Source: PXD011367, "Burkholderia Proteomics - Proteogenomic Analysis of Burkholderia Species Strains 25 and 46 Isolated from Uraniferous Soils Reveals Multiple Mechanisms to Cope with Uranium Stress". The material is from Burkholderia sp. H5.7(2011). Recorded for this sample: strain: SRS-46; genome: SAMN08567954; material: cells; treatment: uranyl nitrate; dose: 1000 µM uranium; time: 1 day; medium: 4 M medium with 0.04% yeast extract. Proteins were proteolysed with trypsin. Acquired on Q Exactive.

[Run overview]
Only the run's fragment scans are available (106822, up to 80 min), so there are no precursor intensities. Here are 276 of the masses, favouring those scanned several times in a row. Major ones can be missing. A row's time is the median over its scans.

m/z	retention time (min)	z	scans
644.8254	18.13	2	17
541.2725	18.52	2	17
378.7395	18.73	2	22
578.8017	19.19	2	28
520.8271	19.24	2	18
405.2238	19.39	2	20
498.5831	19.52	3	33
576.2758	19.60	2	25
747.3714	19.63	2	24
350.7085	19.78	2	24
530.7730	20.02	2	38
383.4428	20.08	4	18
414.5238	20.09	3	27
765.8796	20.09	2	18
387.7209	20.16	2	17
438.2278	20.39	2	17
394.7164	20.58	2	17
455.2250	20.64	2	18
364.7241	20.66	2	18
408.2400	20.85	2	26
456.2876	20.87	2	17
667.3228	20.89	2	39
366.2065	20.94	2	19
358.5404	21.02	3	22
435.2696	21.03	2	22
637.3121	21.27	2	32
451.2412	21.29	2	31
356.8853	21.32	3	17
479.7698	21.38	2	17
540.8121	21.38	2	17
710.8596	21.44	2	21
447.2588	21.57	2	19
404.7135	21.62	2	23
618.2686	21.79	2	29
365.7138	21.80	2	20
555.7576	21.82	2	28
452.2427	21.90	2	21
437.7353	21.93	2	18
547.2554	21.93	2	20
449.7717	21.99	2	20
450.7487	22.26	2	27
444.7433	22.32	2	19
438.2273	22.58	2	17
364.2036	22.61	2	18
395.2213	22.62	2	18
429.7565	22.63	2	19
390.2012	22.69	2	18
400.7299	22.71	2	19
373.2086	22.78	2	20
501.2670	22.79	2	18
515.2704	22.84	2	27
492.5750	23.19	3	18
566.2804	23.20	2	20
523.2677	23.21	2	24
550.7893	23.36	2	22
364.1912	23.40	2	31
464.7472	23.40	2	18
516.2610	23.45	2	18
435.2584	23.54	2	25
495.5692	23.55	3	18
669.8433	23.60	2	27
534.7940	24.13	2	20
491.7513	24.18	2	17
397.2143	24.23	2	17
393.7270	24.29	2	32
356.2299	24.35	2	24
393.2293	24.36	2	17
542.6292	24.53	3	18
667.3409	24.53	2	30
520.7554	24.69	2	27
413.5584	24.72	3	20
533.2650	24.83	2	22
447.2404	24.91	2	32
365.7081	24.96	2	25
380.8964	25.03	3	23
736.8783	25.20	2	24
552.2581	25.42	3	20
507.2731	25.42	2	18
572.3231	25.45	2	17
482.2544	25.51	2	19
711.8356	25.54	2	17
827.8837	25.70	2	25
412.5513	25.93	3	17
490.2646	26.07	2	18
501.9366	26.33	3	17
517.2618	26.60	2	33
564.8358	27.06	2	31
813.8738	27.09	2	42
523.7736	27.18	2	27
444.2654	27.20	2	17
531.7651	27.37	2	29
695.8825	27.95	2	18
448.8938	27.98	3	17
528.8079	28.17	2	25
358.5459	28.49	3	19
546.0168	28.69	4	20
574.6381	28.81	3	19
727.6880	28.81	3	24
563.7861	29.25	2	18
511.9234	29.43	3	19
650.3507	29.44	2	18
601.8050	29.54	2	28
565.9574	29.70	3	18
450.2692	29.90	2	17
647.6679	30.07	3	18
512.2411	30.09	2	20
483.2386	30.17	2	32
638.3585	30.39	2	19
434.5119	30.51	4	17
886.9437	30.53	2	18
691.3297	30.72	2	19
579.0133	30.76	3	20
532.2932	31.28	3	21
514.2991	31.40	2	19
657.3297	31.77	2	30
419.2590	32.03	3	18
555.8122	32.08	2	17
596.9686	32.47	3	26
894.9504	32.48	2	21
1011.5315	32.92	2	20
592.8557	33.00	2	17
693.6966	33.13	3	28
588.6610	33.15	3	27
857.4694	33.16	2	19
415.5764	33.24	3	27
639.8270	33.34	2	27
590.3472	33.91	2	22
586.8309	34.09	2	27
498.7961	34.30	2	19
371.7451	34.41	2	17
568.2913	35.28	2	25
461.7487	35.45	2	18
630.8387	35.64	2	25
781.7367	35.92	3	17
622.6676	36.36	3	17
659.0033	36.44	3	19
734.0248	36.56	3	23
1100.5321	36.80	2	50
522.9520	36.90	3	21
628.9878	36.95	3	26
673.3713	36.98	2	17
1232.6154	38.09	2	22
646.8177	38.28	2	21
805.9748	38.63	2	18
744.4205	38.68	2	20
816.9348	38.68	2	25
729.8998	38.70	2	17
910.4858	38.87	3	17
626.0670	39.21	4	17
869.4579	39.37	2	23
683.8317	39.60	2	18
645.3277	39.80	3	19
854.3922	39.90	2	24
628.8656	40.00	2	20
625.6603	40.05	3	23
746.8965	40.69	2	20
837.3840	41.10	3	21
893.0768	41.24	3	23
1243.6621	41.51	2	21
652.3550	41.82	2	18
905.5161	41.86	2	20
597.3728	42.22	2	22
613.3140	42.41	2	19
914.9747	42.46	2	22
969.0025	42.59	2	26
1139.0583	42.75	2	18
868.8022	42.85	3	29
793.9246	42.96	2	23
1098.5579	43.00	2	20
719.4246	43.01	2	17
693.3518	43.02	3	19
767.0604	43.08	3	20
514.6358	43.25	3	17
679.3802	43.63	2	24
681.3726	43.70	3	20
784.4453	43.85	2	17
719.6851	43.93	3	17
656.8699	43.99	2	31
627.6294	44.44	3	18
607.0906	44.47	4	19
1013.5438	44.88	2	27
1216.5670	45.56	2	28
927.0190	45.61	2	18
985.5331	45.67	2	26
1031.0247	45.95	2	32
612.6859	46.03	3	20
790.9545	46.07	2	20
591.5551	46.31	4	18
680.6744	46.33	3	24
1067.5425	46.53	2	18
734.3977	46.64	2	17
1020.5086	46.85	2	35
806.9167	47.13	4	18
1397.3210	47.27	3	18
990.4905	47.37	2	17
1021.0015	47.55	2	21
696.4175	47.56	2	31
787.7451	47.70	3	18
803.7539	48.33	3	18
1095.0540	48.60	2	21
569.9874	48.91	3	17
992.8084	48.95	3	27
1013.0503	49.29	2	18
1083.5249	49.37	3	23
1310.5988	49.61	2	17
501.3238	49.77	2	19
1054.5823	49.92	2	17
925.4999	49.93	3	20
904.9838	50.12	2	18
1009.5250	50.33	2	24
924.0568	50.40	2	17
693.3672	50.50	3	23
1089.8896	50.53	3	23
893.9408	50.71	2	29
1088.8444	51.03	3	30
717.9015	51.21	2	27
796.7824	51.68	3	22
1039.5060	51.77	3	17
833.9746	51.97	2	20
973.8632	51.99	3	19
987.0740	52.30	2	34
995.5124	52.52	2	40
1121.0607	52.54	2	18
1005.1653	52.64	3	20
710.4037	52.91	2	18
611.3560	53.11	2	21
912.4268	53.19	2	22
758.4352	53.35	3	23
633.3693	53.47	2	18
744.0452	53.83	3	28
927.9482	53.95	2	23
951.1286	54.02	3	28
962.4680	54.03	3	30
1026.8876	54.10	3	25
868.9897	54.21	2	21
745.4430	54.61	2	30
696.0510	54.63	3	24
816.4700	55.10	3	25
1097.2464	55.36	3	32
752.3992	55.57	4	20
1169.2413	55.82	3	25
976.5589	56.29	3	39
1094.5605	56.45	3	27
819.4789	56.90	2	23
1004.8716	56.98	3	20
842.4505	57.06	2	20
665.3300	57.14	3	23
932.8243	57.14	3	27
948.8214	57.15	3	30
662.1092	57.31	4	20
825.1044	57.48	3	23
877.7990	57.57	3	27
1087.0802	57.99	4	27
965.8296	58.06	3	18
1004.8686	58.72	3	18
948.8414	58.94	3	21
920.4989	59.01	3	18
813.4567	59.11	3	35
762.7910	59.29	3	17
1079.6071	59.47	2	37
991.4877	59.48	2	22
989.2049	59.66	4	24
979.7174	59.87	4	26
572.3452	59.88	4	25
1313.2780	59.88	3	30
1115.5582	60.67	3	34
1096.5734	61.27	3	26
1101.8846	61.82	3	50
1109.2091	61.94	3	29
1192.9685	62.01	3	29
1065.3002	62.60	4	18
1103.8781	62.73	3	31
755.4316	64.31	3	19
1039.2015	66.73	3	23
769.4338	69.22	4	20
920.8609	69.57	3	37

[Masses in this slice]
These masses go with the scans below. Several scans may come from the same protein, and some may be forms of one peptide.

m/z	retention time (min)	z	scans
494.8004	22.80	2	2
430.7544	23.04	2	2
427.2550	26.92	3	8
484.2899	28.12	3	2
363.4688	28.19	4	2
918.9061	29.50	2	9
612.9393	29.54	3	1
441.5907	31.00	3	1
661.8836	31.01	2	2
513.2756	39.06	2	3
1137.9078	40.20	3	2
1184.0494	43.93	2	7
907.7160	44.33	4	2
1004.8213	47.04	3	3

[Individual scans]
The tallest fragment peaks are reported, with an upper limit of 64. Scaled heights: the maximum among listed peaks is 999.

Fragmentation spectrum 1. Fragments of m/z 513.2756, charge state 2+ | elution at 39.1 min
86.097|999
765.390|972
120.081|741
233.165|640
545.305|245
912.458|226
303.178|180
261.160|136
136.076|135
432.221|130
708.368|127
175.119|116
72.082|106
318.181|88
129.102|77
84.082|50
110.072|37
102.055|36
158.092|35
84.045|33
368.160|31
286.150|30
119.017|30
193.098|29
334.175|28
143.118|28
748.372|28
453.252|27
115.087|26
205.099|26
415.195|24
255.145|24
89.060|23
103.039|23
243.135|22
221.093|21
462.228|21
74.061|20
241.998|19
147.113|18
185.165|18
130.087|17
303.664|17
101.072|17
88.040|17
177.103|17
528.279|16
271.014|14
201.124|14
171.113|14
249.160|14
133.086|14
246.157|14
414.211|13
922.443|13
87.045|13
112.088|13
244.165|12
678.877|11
Best candidate: LFGYLEGAR
ID confidence: very high
Alternatives: none found
Peaks accounted for: y1 at 175.12; y2 at 246.16; y3 at 303.18; y4 at 432.22; y5 at 545.31; y6 at 708.37; y7 at 765.39; y8 at 912.46; b2 at 261.16; b3 at 318.18; y1-17 at 158.09; y3-17 at 286.15; y4-18 at 414.21; y4-17 at 415.20; y5-17 at 528.28; a2 at 233.17; internal FG-28 at 177.10; internal GY-28 at 193.10; internal FG at 205.10; internal GY at 221.09; internal LE at 243.14; internal GYL at 334.18; internal FGY at 368.16; imm(E-18) at 84.05; imm(L/I) at 86.10; imm(E) at 102.06; imm(R-17) at 112.09; imm(F) at 120.08; imm(Y) at 136.08

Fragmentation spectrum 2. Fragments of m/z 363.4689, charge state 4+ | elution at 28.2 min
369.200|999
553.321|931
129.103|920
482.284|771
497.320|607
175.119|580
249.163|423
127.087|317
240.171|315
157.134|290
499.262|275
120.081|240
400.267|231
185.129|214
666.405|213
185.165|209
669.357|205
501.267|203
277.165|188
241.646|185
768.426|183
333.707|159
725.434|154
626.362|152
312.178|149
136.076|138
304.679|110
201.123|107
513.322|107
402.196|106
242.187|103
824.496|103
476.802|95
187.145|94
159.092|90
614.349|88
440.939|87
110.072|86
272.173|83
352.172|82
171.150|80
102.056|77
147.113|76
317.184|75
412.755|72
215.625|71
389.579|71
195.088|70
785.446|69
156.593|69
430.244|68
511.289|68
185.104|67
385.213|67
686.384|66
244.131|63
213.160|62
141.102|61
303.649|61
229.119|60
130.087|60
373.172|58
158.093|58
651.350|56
Best candidate: KIK(+43.01)DTGVIALGHR
ID confidence: high
Alternatives: none found
Peaks accounted for: y1 at 175.12; y2 at 312.18; y2^2+ at 156.59; y3 at 369.20; y3^2+ at 185.10; y4 at 482.28; y4^2+ at 241.65; y5 at 553.32; y5^2+ at 277.17; y6 at 666.41; y6^2+ at 333.71; b2 at 242.19; b6 at 686.38; b7 at 785.45; y1-17 at 158.09; y3-17 at 352.17; b4-17 at 511.29; b6-17 at 669.36; b7-17 at 768.43; internal IA-28 at 157.13; internal IA at 185.13; internal VI-28 at 185.17; internal GH at 195.09; internal VI at 213.16; internal DTGV at 373.17; internal IK(+43.01)DT at 501.27; imm(H) at 110.07

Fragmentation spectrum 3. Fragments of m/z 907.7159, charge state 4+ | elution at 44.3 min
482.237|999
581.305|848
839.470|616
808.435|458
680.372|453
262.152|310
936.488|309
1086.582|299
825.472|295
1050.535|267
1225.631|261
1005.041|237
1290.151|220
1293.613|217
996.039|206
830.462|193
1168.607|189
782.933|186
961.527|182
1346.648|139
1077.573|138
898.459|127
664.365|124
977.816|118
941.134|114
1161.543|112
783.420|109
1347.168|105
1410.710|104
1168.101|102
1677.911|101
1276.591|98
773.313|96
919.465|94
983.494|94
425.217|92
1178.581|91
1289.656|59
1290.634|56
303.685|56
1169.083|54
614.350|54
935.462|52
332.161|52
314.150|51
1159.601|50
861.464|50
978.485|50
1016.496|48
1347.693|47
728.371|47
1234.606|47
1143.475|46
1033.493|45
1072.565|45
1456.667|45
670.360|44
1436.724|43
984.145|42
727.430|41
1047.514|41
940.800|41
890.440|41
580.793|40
Best candidate: IKDTGVIALGHRESSIPFSYYDQNQQVVGYSR
ID confidence: very high
Alternatives: none found
Peaks accounted for: y2 at 262.15; y3 at 425.22; y4 at 482.24; y5 at 581.31; y6 at 680.37; y7 at 808.44; y8 at 936.49; y9 at 1050.54; y10 at 1178.58; y11 at 1293.61; y12 at 1456.67; b6 at 614.35; b7 at 727.43; b15^2+ at 782.93; b16 at 1677.91; b16^2+ at 839.47; b18^2+ at 961.53; b19^2+ at 1005.04; b19^3+ at 670.36; b20^2+ at 1086.58; b21^2+ at 1168.10; b22^2+ at 1225.63; b23^2+ at 1289.66; b24^2+ at 1346.65; b25^2+ at 1410.71; b25^3+ at 940.80; b26^3+ at 983.49; b27^3+ at 1016.50; y8-17 at 919.47; y9-17 at 1033.49; y10-17 at 1161.54; y10-18^2+ at 580.79; y11-17 at 1276.59; b16-18^2+ at 830.46; b19-18^2+ at 996.04; b20-18^2+ at 1077.57; b21-17^2+ at 1159.60; internal PFS-18 at 314.15; internal PFS at 332.16; internal PFSYYD at 773.31; b25^3+ M+1 at 941.13; b21^2+ M+1 at 1168.61

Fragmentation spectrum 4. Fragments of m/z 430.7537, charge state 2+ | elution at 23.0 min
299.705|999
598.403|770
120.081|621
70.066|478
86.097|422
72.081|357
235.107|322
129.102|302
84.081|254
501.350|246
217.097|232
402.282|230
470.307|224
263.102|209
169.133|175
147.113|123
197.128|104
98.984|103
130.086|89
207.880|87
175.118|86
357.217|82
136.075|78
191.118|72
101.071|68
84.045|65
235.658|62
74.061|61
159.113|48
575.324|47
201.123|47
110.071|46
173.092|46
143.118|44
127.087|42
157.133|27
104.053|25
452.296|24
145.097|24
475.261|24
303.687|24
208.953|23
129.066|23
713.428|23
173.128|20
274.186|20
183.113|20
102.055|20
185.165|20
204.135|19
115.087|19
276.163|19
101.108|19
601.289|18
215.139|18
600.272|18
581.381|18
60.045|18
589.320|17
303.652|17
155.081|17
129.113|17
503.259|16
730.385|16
Best candidate: FDPVVRK
ID confidence: very high
Alternatives: none found
Peaks accounted for: y1 at 147.11; y3 at 402.28; y4 at 501.35; y5 at 598.40; y5^2+ at 299.71; y6 at 713.43; y6^2+ at 357.22; b2 at 263.10; y1-18 at 129.10; y1-17 at 130.09; y5-17 at 581.38; a2 at 235.11; internal PV-28 at 169.13; internal PV at 197.13; internal PVVR at 452.30; imm(P) at 70.07; imm(V) at 72.08; imm(K-17) at 84.08; imm(K) at 101.11; imm(F) at 120.08; imm(R) at 129.11

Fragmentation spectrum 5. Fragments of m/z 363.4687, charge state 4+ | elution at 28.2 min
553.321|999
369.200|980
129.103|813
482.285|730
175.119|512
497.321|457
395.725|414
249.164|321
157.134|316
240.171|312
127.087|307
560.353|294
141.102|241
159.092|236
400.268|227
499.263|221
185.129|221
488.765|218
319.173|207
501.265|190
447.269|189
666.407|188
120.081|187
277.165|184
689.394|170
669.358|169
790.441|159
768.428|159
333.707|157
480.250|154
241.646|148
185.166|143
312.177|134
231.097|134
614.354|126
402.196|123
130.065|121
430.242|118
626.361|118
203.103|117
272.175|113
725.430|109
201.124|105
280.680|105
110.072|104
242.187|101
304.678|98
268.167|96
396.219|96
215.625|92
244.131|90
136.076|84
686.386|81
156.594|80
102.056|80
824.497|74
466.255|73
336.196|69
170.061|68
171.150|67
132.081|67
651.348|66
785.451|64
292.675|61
Same precursor as scan 2 and at about the same time. Shared peaks include scan 2's y2^2+, y3, y4, y4^2+, y5, y5^2+, y6 and y6^2+.
Best candidate: KIK(+43.01)DTGVIALGHR
ID confidence: high
Alternatives: none found
Peaks accounted for: y1 at 175.12; y2 at 312.18; y2^2+ at 156.59; y3 at 369.20; y4 at 482.29; y4^2+ at 241.65; y5 at 553.32; y5^2+ at 277.17; y6 at 666.41; y6^2+ at 333.71; b2 at 242.19; b6 at 686.39; b7 at 785.45; b6-17 at 669.36; b7-17 at 768.43; internal IK(+43.01)DT at 501.27; imm(H) at 110.07

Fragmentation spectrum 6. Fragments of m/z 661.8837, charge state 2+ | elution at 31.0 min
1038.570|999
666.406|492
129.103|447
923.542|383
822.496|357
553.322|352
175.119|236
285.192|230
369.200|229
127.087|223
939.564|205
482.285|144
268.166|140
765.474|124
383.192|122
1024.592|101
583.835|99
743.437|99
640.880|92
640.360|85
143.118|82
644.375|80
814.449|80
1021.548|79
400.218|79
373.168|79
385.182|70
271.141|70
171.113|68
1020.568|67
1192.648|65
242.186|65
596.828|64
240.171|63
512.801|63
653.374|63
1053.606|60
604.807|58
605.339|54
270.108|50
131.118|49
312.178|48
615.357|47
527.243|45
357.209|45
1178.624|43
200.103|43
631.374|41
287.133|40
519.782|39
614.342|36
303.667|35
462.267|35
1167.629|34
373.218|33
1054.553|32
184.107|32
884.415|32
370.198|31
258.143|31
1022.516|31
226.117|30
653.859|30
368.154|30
Relative to scan 5, the neutral mass is about 128.09 Da lighter. Recurring here: scan 5's y1, y2, y3, y4, y5 and y6.
Best candidate: IK(+43.01)DTGVIALGHR
ID confidence: high
Alternatives: none found
Peaks accounted for: y1 at 175.12; y2 at 312.18; y3 at 369.20; y4 at 482.29; y5 at 553.32; y6 at 666.41; y7 at 765.47; y8 at 822.50; y9 at 923.54; y10 at 1038.57; y11^2+ at 605.34; b2 at 285.19; b3 at 400.22; y10-18 at 1020.57; y10-17 at 1021.55; y11-17 at 1192.65; y11-17^2+ at 596.83; b2-17 at 268.17; b3-17 at 383.19; parent-17^2+ at 653.37; internal LG-28 at 143.12; internal LG at 171.11; internal TGV at 258.14; internal K(+43.01)D at 287.13

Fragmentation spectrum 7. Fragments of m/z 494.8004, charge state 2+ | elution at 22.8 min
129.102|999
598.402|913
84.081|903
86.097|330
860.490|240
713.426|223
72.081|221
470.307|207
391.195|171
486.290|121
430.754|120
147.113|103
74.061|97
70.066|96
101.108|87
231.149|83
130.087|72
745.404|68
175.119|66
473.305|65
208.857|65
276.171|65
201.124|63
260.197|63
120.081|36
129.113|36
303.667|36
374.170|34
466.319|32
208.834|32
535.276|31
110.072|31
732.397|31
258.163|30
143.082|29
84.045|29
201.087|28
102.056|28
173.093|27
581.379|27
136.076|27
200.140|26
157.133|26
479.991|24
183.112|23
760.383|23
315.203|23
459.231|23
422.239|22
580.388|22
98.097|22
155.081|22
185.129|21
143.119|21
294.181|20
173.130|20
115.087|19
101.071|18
Relative to scan 4, the neutral mass is about 128.09 Da heavier. The peaks in common include scan 4's y1, y5 and y6. Shifted by that mass: scan 4's b2 to 391.20 (b3 here).
Best candidate: KFDPVVRK
ID confidence: high
Alternatives: none found
Peaks accounted for: y1 at 147.11; y5 at 598.40; y6 at 713.43; y7 at 860.49; y7^2+ at 430.75; b2 at 276.17; b3 at 391.20; y1-18 at 129.10; y1-17 at 130.09; y5-17 at 581.38; y7-17^2+ at 422.24; b2-18 at 258.16; b3-17 at 374.17; a1 at 101.11; parent-17^2+ at 486.29; imm(P) at 70.07; imm(V) at 72.08; imm(K-17) at 84.08; imm(F) at 120.08; imm(R) at 129.11

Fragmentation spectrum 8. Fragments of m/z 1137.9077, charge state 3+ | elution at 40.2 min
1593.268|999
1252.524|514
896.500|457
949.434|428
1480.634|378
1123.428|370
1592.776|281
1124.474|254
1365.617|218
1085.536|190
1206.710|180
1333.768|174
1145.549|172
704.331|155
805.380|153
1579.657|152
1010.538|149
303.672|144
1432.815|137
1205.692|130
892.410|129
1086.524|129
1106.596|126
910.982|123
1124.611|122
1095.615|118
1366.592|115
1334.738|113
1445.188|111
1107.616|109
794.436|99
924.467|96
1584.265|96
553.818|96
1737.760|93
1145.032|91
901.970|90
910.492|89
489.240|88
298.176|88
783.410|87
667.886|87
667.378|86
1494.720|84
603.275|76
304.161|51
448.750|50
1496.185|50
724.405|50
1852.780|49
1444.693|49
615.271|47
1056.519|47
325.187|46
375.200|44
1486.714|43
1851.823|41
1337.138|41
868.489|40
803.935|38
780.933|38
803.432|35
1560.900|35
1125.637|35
Best candidate: NIPVTSQNRIPLVQNGTVDIEC(+71.04)GSTTNNAER
ID confidence: moderate
Alternatives: none found
Peaks accounted for: y2 at 304.16; y3 at 375.20; y4 at 489.24; y5 at 603.28; y6 at 704.33; y7 at 805.38; y8 at 892.41; y9 at 949.43; y11 at 1252.52; y12 at 1365.62; y13 at 1480.63; y16 at 1737.76; y17 at 1851.82; y21^2+ at 1145.03; y27^2+ at 1494.72; y29^2+ at 1592.78; b3 at 325.19; b9 at 1010.54; b12 at 1333.77; b12^2+ at 667.38; b13 at 1432.82; b14 at 1560.90; b14^2+ at 780.93; y29-17^2+ at 1584.27; b10-17 at 1106.60; internal PVT at 298.18; b12^2+ M+1 at 667.89; y29^2+ M+1 at 1593.27

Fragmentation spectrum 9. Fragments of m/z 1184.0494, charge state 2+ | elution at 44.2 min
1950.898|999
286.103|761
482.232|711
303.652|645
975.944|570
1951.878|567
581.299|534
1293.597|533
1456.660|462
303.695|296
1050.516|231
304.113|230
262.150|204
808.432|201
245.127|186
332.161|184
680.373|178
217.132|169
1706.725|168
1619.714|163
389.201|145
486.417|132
Against scan 3, this peptide measures about 1260.75 Da lighter. The peaks in common include that scan's y2, y4, y5, y6, y7, y9, y11 and y12.
Best candidate: ESSIPFSYYDQNQQVVGYSR
ID confidence: very high
Alternatives: none found
Peaks accounted for: y2 at 262.15; y4 at 482.23; y5 at 581.30; y6 at 680.37; y7 at 808.43; y9 at 1050.52; y11 at 1293.60; y12 at 1456.66; y13 at 1619.71; y16 at 1950.90; y16^2+ at 975.94; b3 at 304.11; y2-17 at 245.13; b3-18 at 286.10

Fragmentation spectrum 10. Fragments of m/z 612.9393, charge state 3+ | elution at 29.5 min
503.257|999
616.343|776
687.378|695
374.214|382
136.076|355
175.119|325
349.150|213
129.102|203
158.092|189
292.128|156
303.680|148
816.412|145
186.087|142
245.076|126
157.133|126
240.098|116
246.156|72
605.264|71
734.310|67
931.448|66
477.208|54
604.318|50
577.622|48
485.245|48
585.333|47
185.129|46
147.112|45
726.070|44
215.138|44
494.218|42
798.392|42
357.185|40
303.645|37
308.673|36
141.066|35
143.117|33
Best candidate: NAYQQEGDDEALEQAR
ID confidence: very high
Alternatives: none found
Peaks accounted for: y1 at 175.12; y2 at 246.16; y3 at 374.21; y4 at 503.26; y5 at 616.34; y5^2+ at 308.67; y6 at 687.38; y7 at 816.41; y8 at 931.45; b2 at 186.09; b3 at 349.15; b4 at 477.21; b5 at 605.26; b6 at 734.31; y3-17 at 357.19; y4-18 at 485.25; a2 at 158.09; internal AL-28 at 157.13; internal AL at 185.13; internal DE at 245.08; internal YQ at 292.13; imm(Y) at 136.08

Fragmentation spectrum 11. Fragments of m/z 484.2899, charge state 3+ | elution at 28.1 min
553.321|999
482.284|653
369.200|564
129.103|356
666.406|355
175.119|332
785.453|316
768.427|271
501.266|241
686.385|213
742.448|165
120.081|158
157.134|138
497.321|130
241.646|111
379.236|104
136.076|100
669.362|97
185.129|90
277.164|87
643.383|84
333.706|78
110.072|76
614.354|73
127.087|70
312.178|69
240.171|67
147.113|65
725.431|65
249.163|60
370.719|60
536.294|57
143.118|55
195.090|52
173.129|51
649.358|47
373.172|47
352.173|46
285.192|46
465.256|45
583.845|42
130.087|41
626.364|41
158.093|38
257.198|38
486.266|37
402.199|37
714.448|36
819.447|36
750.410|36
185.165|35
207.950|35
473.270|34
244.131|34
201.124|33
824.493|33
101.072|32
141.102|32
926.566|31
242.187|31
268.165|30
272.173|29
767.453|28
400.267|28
Same neutral mass as scan 2, at another charge and at about the same time. Shared peaks include that scan's y2, y3, y4, y4^2+, y5, y5^2+, y6 and y6^2+.
Best candidate: KIK(+43.01)DTGVIALGHR
ID confidence: low
Alternatives: K(+43.01)IKDTGVIALGHR (very low); (+43.01)-KIKDTGVIALGHR (very low)
Fragments explained for the first candidate: y1 at 175.12; y2 at 312.18; y3 at 369.20; y4 at 482.28; y4^2+ at 241.65; y5 at 553.32; y5^2+ at 277.16; y6 at 666.41; y6^2+ at 333.71; b2 at 242.19; b6 at 686.39; b7 at 785.45; y1-17 at 158.09; y3-17 at 352.17; y4-17 at 465.26; y5-17 at 536.29; b6-17 at 669.36; b7-17 at 768.43; internal IA-28 at 157.13; internal IA at 185.13; internal GH at 195.09; internal IK(+43.01)-28 at 257.20; internal IK(+43.01) at 285.19; internal DTGV at 373.17; internal IK(+43.01)DT at 501.27; imm(H) at 110.07

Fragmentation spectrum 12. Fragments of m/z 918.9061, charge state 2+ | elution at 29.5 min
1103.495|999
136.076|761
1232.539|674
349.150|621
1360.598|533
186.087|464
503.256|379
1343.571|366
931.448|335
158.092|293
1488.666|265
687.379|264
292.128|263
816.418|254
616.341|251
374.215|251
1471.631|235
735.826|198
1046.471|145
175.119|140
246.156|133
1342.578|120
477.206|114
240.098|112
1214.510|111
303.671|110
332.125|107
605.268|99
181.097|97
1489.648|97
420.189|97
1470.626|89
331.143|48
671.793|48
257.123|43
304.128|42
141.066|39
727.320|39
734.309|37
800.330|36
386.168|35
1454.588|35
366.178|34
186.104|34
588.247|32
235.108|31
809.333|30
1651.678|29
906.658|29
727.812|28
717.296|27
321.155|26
Same neutral mass as scan 10, in a different charge state and at about the same time. Shared peaks include that scan's y1, y2, y3, y4, y5, y6, y7 and y8.
Best candidate: NAYQQEGDDEALEQAR
ID confidence: very high
Alternatives: none found
Peaks accounted for: y1 at 175.12; y2 at 246.16; y3 at 374.22; y4 at 503.26; y5 at 616.34; y6 at 687.38; y7 at 816.42; y8 at 931.45; y9 at 1046.47; y10 at 1103.50; y11 at 1232.54; y12 at 1360.60; y13 at 1488.67; b2 at 186.09; b3 at 349.15; b4 at 477.21; b5 at 605.27; b6 at 734.31; y12-18 at 1342.58; y12-17 at 1343.57; y12-18^2+ at 671.79; y13-17 at 1471.63; y13-18^2+ at 735.83; b3-18 at 331.14; b3-17 at 332.13; b5-17 at 588.25; a2 at 158.09; a3 at 321.16; internal AY at 235.11; internal QQ at 257.12; internal YQ at 292.13; internal QQE at 386.17; internal YQQ at 420.19; imm(Y) at 136.08

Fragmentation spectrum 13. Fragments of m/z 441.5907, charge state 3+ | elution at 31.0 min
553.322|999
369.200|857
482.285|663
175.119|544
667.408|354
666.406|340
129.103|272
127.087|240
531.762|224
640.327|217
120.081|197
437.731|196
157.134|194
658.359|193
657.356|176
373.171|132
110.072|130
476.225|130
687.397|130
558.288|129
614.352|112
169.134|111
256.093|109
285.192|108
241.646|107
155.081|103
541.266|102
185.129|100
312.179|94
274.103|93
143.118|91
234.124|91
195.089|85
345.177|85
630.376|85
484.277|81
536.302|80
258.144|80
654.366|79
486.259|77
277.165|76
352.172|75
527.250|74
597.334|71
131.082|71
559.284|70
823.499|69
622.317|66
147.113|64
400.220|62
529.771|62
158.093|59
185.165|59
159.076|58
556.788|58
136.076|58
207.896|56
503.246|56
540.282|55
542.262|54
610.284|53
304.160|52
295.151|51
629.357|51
Same neutral mass as scan 6, in a different charge state and at about the same time. A modification may sit on another residue here, which would move the fragments between the two sites. The peaks in common include scan 6's b2, b3, y1, y2, y3, y4, y5 and y6.
Best candidate: (+43.01)-IKDTGVIALGHR
ID confidence: high
Alternatives: none found
Peaks accounted for: y1 at 175.12; y2 at 312.18; y3 at 369.20; y4 at 482.29; y4^2+ at 241.65; y5 at 553.32; y5^2+ at 277.17; y6 at 666.41; b2 at 285.19; b3 at 400.22; b5 at 558.29; b6 at 657.36; y1-17 at 158.09; y2-17 at 295.15; y3-17 at 352.17; b5-18 at 540.28; b5-17 at 541.27; b6-17 at 640.33; a1 at 129.10; internal TG-28 at 131.08; internal IA-28 at 157.13; internal TG at 159.08; internal IA at 185.13; internal GH at 195.09; internal DTG-18 at 256.09; internal TGV at 258.14; internal DTG at 274.10; internal KDT at 345.18; internal DTGV at 373.17; imm(H) at 110.07

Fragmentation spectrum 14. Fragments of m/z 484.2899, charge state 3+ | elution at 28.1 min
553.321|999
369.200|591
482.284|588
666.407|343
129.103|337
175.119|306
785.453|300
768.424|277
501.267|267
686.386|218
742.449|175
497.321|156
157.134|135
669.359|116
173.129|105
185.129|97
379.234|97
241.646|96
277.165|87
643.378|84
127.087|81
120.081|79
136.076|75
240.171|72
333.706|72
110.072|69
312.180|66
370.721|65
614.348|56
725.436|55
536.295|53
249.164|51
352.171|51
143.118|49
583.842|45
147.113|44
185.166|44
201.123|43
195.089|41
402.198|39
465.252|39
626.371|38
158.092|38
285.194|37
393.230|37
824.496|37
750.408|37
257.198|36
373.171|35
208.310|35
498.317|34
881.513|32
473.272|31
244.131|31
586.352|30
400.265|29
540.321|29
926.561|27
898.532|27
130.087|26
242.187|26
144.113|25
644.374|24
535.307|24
Same neutral mass as scan 2, in a different charge state and at about the same time. The peaks in common include that scan's y2, y3, y4, y4^2+, y5, y5^2+, y6 and y6^2+.
Best candidate: KIK(+43.01)DTGVIALGHR
ID confidence: low
Alternatives: K(+43.01)IKDTGVIALGHR (very low); (+43.01)-KIKDTGVIALGHR (very low)
Fragments explained for the first candidate: y1 at 175.12; y2 at 312.18; y3 at 369.20; y4 at 482.28; y4^2+ at 241.65; y5 at 553.32; y5^2+ at 277.17; y6 at 666.41; y6^2+ at 333.71; b2 at 242.19; b6 at 686.39; b7 at 785.45; b7^2+ at 393.23; b8 at 898.53; y1-17 at 158.09; y3-17 at 352.17; y5-17 at 536.30; b6-17 at 669.36; b7-17 at 768.42; b8-17 at 881.51; internal IA-28 at 157.13; internal IA at 185.13; internal GH at 195.09; internal IK(+43.01)-28 at 257.20; internal IK(+43.01) at 285.19; internal DTGV at 373.17; internal IK(+43.01)DT at 501.27; imm(H) at 110.07

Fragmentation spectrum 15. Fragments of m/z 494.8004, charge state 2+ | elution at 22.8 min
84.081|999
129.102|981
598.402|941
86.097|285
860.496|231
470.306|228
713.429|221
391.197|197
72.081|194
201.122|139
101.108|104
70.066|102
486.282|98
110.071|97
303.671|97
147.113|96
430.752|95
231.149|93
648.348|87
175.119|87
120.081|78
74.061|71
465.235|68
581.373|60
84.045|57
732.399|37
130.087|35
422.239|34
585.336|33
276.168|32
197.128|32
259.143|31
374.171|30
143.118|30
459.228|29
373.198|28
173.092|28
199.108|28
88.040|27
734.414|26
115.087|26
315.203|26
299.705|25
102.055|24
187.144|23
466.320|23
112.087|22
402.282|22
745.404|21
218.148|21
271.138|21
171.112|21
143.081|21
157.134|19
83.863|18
Same precursor as scan 7 and at about the same time. Shared peaks include that scan's b2, b3, y1, y5, y6, y7 and y7^2+.
Best candidate: KFDPVVRK
ID confidence: very high
Alternatives: none found
Peaks accounted for: y1 at 147.11; y3 at 402.28; y5 at 598.40; y5^2+ at 299.71; y6 at 713.43; y7 at 860.50; y7^2+ at 430.75; b2 at 276.17; b3 at 391.20; y1-18 at 129.10; y1-17 at 130.09; y5-17 at 581.37; y7-17^2+ at 422.24; b2-17 at 259.14; b3-17 at 374.17; a1 at 101.11; parent-17^2+ at 486.28; internal PV at 197.13; imm(P) at 70.07; imm(V) at 72.08; imm(K-17) at 84.08; imm(D) at 88.04; imm(R-17) at 112.09; imm(F) at 120.08

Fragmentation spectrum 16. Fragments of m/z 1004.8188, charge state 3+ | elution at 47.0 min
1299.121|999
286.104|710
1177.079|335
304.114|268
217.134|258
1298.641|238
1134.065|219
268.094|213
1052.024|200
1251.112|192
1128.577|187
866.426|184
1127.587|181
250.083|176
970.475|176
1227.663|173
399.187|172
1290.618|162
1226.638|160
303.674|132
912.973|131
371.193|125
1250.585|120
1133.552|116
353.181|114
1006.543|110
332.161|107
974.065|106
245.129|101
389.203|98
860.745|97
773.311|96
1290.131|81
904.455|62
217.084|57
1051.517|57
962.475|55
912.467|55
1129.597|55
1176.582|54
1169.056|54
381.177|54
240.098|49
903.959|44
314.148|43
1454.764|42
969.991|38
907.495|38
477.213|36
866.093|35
Against scan 9, the neutral mass is about 645.35 Da heavier. Shared peaks include scan 9's b3. Shifted by that mass, divided by the ion's charge: that scan's y2 to 907.50 (y7 here), y4 to 1127.59 (y9 here), y5 to 1226.64 (y10 here), y16^2+ to 1298.64 (y21^2+ here).
Best candidate: ESSIPFSYYDQNQQVVGYSREFQLK
ID confidence: high
Alternatives: none found
Peaks accounted for: y7 at 907.50; y9 at 1127.59; y10 at 1226.64; y15^2+ at 912.47; y16^2+ at 969.99; y17^2+ at 1051.52; y19^2+ at 1176.58; y21^2+ at 1298.64; b2 at 217.08; b3 at 304.11; y15-17^2+ at 903.96; y21-17^2+ at 1290.13; b3-18 at 286.10; b4-18 at 399.19; internal PFS-18 at 314.15; internal PFS at 332.16; internal PFSYYD at 773.31; y15-17^2+ M+1 at 904.46

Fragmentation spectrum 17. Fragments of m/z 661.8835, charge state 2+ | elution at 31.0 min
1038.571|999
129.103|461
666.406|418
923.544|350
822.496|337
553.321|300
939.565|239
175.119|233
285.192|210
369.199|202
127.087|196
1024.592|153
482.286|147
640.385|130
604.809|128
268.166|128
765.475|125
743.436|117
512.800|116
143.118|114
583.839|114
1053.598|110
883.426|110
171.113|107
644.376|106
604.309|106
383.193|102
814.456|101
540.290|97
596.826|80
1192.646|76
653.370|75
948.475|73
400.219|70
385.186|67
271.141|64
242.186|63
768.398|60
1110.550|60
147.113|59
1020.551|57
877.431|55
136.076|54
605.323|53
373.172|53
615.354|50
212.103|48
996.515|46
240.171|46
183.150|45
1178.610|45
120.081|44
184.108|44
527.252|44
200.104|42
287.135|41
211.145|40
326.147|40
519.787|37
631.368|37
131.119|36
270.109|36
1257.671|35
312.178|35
The same precursor as scan 6 and at about the same time. The peaks in common include that scan's y3, y4, y5, y6, y7, y8, y9 and y10.
Best candidate: IK(+43.01)DTGVIALGHR
ID confidence: moderate
Alternatives: (+43.01)-IKDTGVIALGHR (very low)
Fragments explained for the first candidate: y1 at 175.12; y2 at 312.18; y3 at 369.20; y4 at 482.29; y5 at 553.32; y6 at 666.41; y7 at 765.48; y8 at 822.50; y9 at 923.54; y10 at 1038.57; y10^2+ at 519.79; b2 at 285.19; b3 at 400.22; y10-18 at 1020.55; y11-17 at 1192.65; y11-17^2+ at 596.83; b2-17 at 268.17; b3-17 at 383.19; parent-17^2+ at 653.37; internal LG-28 at 143.12; internal LG at 171.11; internal K(+43.01)D at 287.14; internal DTGV at 373.17

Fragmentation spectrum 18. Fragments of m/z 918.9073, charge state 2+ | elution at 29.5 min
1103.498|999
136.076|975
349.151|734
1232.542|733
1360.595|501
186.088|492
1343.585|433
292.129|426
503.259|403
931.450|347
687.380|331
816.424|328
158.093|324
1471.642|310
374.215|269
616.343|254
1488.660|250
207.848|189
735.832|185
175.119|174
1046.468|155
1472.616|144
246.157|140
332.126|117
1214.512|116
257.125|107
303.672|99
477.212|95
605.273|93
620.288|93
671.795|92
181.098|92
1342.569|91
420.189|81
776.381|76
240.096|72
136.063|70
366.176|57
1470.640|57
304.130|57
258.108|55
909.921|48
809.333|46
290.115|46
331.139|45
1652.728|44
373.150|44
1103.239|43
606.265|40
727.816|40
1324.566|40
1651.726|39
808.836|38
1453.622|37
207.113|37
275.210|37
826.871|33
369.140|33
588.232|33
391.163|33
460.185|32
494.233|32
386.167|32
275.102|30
The same precursor as scan 12 and at about the same time. The peaks in common include that scan's y6, y7, y8, y9, y10, y11, y12 and y13.
Best candidate: NAYQQEGDDEALEQAR
ID confidence: very high
Alternatives: none found
Peaks accounted for: y1 at 175.12; y2 at 246.16; y3 at 374.22; y4 at 503.26; y5 at 616.34; y6 at 687.38; y7 at 816.42; y8 at 931.45; y9 at 1046.47; y10 at 1103.50; y11 at 1232.54; y12 at 1360.60; y13 at 1488.66; y14 at 1651.73; b2 at 186.09; b3 at 349.15; b4 at 477.21; b5 at 605.27; y12-17 at 1343.59; y12-18^2+ at 671.80; y13-18 at 1470.64; y13-17 at 1471.64; y13-18^2+ at 735.83; b3-18 at 331.14; b3-17 at 332.13; b4-17 at 460.19; a2 at 158.09; internal QE-18 at 240.10; internal QQ at 257.13; internal QE at 258.11; internal YQ at 292.13; internal QQE at 386.17; internal YQQ at 420.19; imm(Y) at 136.08; y14 M+1 at 1652.73

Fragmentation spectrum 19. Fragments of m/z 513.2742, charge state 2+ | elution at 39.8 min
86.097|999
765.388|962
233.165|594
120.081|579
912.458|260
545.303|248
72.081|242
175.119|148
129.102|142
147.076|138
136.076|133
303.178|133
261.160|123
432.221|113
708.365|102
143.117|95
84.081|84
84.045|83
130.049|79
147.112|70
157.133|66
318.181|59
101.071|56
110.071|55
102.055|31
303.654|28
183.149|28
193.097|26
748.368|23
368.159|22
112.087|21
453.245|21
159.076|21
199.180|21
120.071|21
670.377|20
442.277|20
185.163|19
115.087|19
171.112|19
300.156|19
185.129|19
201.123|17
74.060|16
The same precursor as scan 1. Shared peaks include scan 1's b3, y1, y3, y4, y5, y6, y7 and y8.
Best candidate: LFGYLEGAR
ID confidence: very high
Alternatives: none found
Peaks accounted for: y1 at 175.12; y3 at 303.18; y4 at 432.22; y5 at 545.30; y6 at 708.37; y7 at 765.39; y8 at 912.46; b2 at 261.16; b3 at 318.18; y7-17 at 748.37; a2 at 233.17; internal LEG at 300.16; internal FGY at 368.16; imm(E-18) at 84.05; imm(L/I) at 86.10; imm(E) at 102.06; imm(R-17) at 112.09; imm(F) at 120.08; imm(Y) at 136.08

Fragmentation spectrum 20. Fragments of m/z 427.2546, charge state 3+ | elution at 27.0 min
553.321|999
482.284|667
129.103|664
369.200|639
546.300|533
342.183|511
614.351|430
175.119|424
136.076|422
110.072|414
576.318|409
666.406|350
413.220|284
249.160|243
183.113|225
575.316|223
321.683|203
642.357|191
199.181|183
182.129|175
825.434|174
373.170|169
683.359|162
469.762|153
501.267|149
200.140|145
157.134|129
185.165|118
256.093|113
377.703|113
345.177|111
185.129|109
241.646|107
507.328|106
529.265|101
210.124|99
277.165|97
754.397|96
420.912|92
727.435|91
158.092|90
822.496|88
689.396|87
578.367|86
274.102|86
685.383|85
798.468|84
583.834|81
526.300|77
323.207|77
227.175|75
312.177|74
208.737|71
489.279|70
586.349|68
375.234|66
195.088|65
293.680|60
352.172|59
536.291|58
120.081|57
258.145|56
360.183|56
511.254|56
Relative to scan 13, the neutral mass is about 43.01 Da lighter. The peaks in common include scan 13's y1, y2, y3, y4, y4^2+, y5, y5^2+ and y6. Shifted by that mass: scan 13's b6 to 614.35.
Best candidate: IKDTGVIALGHR
ID confidence: very high
Alternatives: none found
Peaks accounted for: y1 at 175.12; y2 at 312.18; y3 at 369.20; y4 at 482.28; y4^2+ at 241.65; y5 at 553.32; y5^2+ at 277.17; y6 at 666.41; y8 at 822.50; y11^2+ at 583.83; b5^2+ at 258.15; b6 at 614.35; b7 at 727.44; b8 at 798.47; y1-17 at 158.09; y3-17 at 352.17; y5-17 at 536.29; internal IA-28 at 157.13; internal IA at 185.13; internal GH at 195.09; internal DTG-18 at 256.09; internal DTG at 274.10; internal KDT at 345.18; internal DTGV at 373.17; imm(H) at 110.07
Probable second peptide in the scan: QVLIAAHGNSLR, 3+, precursor 426.91. Ions: y3 at 375.23; y4 at 489.28; y5 at 546.30; y6 at 683.36; y7 at 754.40; y8 at 825.43

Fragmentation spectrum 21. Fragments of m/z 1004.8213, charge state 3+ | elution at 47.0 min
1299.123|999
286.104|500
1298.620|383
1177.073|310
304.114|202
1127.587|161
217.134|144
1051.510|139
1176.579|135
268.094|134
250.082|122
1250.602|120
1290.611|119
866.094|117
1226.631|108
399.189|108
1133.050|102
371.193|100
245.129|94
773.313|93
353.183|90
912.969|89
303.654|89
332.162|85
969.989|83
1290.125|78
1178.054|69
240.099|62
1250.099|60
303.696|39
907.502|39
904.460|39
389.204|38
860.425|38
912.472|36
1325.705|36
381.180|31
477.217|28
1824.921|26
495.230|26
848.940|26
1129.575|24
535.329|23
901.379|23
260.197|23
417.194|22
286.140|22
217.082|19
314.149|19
The same precursor as scan 16 and at about the same time. The peaks in common include that scan's b3, y7, y9, y15^2+, y16^2+, y17^2+, y19^2+ and y21^2+.
Best candidate: ESSIPFSYYDQNQQVVGYSREFQLK
ID confidence: very high
Alternatives: none found
Peaks accounted for: y2 at 260.20; y4 at 535.33; y7 at 907.50; y9 at 1127.59; y11 at 1325.71; y15^2+ at 912.47; y16^2+ at 969.99; y17^2+ at 1051.51; y18^2+ at 1133.05; y19^2+ at 1176.58; y20^2+ at 1250.10; y21^2+ at 1298.62; b2 at 217.08; b3 at 304.11; b4 at 417.19; y21-17^2+ at 1290.13; b3-18 at 286.10; b4-18 at 399.19; a4 at 389.20; internal PF-28 at 217.13; internal PF at 245.13; internal PFS-18 at 314.15; internal PFS at 332.16; internal PFSYYD at 773.31; y19^2+ M+1 at 1177.07; y20^2+ M+1 at 1250.60; y21^2+ M+1 at 1299.12

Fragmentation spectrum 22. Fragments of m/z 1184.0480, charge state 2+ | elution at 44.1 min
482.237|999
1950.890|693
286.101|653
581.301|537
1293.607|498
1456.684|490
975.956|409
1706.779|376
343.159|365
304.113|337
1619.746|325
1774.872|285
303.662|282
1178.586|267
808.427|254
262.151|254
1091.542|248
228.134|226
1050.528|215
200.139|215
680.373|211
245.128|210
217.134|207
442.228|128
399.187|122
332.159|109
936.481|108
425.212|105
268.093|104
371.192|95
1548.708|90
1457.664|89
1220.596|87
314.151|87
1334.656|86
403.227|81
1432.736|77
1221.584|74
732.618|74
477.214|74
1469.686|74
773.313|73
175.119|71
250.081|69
Same precursor as scan 9 and at about the same time. Recurring here: that scan's y6, y7, y9, y11, y12, y13, y16 and y16^2+.
Best candidate: ESSIPFSYYDQNQQVVGYSR
ID confidence: very high
Alternatives: none found
Peaks accounted for: y1 at 175.12; y2 at 262.15; y3 at 425.21; y4 at 482.24; y5 at 581.30; y6 at 680.37; y7 at 808.43; y8 at 936.48; y9 at 1050.53; y10 at 1178.59; y11 at 1293.61; y12 at 1456.68; y13 at 1619.75; y14 at 1706.78; y16 at 1950.89; y16^2+ at 975.96; b3 at 304.11; y2-17 at 245.13; b3-18 at 286.10; b4-18 at 399.19; internal QV-28 at 200.14; internal QV at 228.13; internal PFS-18 at 314.15; internal PFS at 332.16; internal PFSYYD at 773.31

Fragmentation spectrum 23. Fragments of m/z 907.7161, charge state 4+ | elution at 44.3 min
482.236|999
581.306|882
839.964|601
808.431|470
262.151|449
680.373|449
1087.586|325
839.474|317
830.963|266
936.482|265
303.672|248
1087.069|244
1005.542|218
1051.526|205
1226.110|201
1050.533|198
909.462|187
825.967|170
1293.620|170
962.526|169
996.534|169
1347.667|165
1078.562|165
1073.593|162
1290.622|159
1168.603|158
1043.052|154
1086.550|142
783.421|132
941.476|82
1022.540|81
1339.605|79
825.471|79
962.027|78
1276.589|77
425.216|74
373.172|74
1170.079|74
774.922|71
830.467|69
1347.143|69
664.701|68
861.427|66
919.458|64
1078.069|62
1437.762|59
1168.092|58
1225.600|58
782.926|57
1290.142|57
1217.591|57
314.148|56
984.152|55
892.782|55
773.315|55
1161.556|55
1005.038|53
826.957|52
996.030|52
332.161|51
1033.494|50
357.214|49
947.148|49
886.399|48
The same precursor as scan 3 and at about the same time. Shared peaks include scan 3's y3, y4, y5, y6, y7, y8, y9 and y11.
Best candidate: IKDTGVIALGHRESSIPFSYYDQNQQVVGYSR
ID confidence: high
Alternatives: none found
Peaks accounted for: y2 at 262.15; y3 at 425.22; y4 at 482.24; y5 at 581.31; y6 at 680.37; y7 at 808.43; y8 at 936.48; y9 at 1050.53; y11 at 1293.62; b3 at 357.21; b15^2+ at 782.93; b16^2+ at 839.47; b19^2+ at 1005.04; y8-17 at 919.46; y10-17 at 1161.56; y11-17 at 1276.59; b16-18^2+ at 830.47; b16-17^2+ at 830.96; b19-18^2+ at 996.03; b19-17^2+ at 996.53; b20-17^2+ at 1078.07; internal PFS-18 at 314.15; internal PFS at 332.16; internal DTGV at 373.17; internal PFSYYD at 773.32

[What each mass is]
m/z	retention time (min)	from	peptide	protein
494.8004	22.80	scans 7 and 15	KFDPVVRK	rpmG
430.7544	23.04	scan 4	FDPVVRK	rpmG
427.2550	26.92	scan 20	IKDTGVIALGHR	ABC transporter (A0A103QP50)
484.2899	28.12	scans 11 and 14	KIK(+43.01)DTGVIALGHR (site uncertain)	ABC transporter (A0A103QP50)
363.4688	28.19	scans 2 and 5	KIK(+43.01)DTGVIALGHR	ABC transporter (A0A103QP50)
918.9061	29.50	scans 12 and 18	NAYQQEGDDEALEQAR	trpS
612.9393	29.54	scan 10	NAYQQEGDDEALEQAR	trpS
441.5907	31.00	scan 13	(+43.01)-IKDTGVIALGHR	ABC transporter (A0A103QP50)
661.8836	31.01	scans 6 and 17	IK(+43.01)DTGVIALGHR	ABC transporter (A0A103QP50)
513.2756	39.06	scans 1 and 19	LFGYLEGAR	trpS
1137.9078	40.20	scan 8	NIPVTSQNRIPLVQNGTVDIEC(+71.04)GSTTNNAER (uncertain)	ABC transporter (A0A103QP50), if the peptide is right
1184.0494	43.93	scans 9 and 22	ESSIPFSYYDQNQQVVGYSR	a variant or close relative of ABC transporter (A0A103QP50)
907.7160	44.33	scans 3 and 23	IKDTGVIALGHRESSIPFSYYDQNQQVVGYSR	a variant or close relative of ABC transporter (A0A103QP50)
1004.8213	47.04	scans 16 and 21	ESSIPFSYYDQNQQVVGYSREFQLK	a variant or close relative of ABC transporter (A0A103QP50)

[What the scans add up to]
- Scans 1, 10, 12, 18 and 19: 2 peptides of Tryptophan--tRNA ligase (trpS, A0AAQ0F9E7, Burkholderia cepacia). These scans cover residues 201-216 and 233-241 of its 400 residues.
- Scans 2, 3, 5, 6, 9, 11, 13, 14, 16, 17, 20, 21, 22 and 23: 5 peptides of ABC transporter (WJ33_09160, A0A103QP50, Burkholderia ubonensis) or of its close relatives. Scan 8 may belong here too.
- Scans 4, 7 and 15: 2 peptides of Large ribosomal subunit protein bL33 (rpmG, A0A081V2P5, Burkholderia cepacia). These scans cover residues 38-45 of its 55 residues.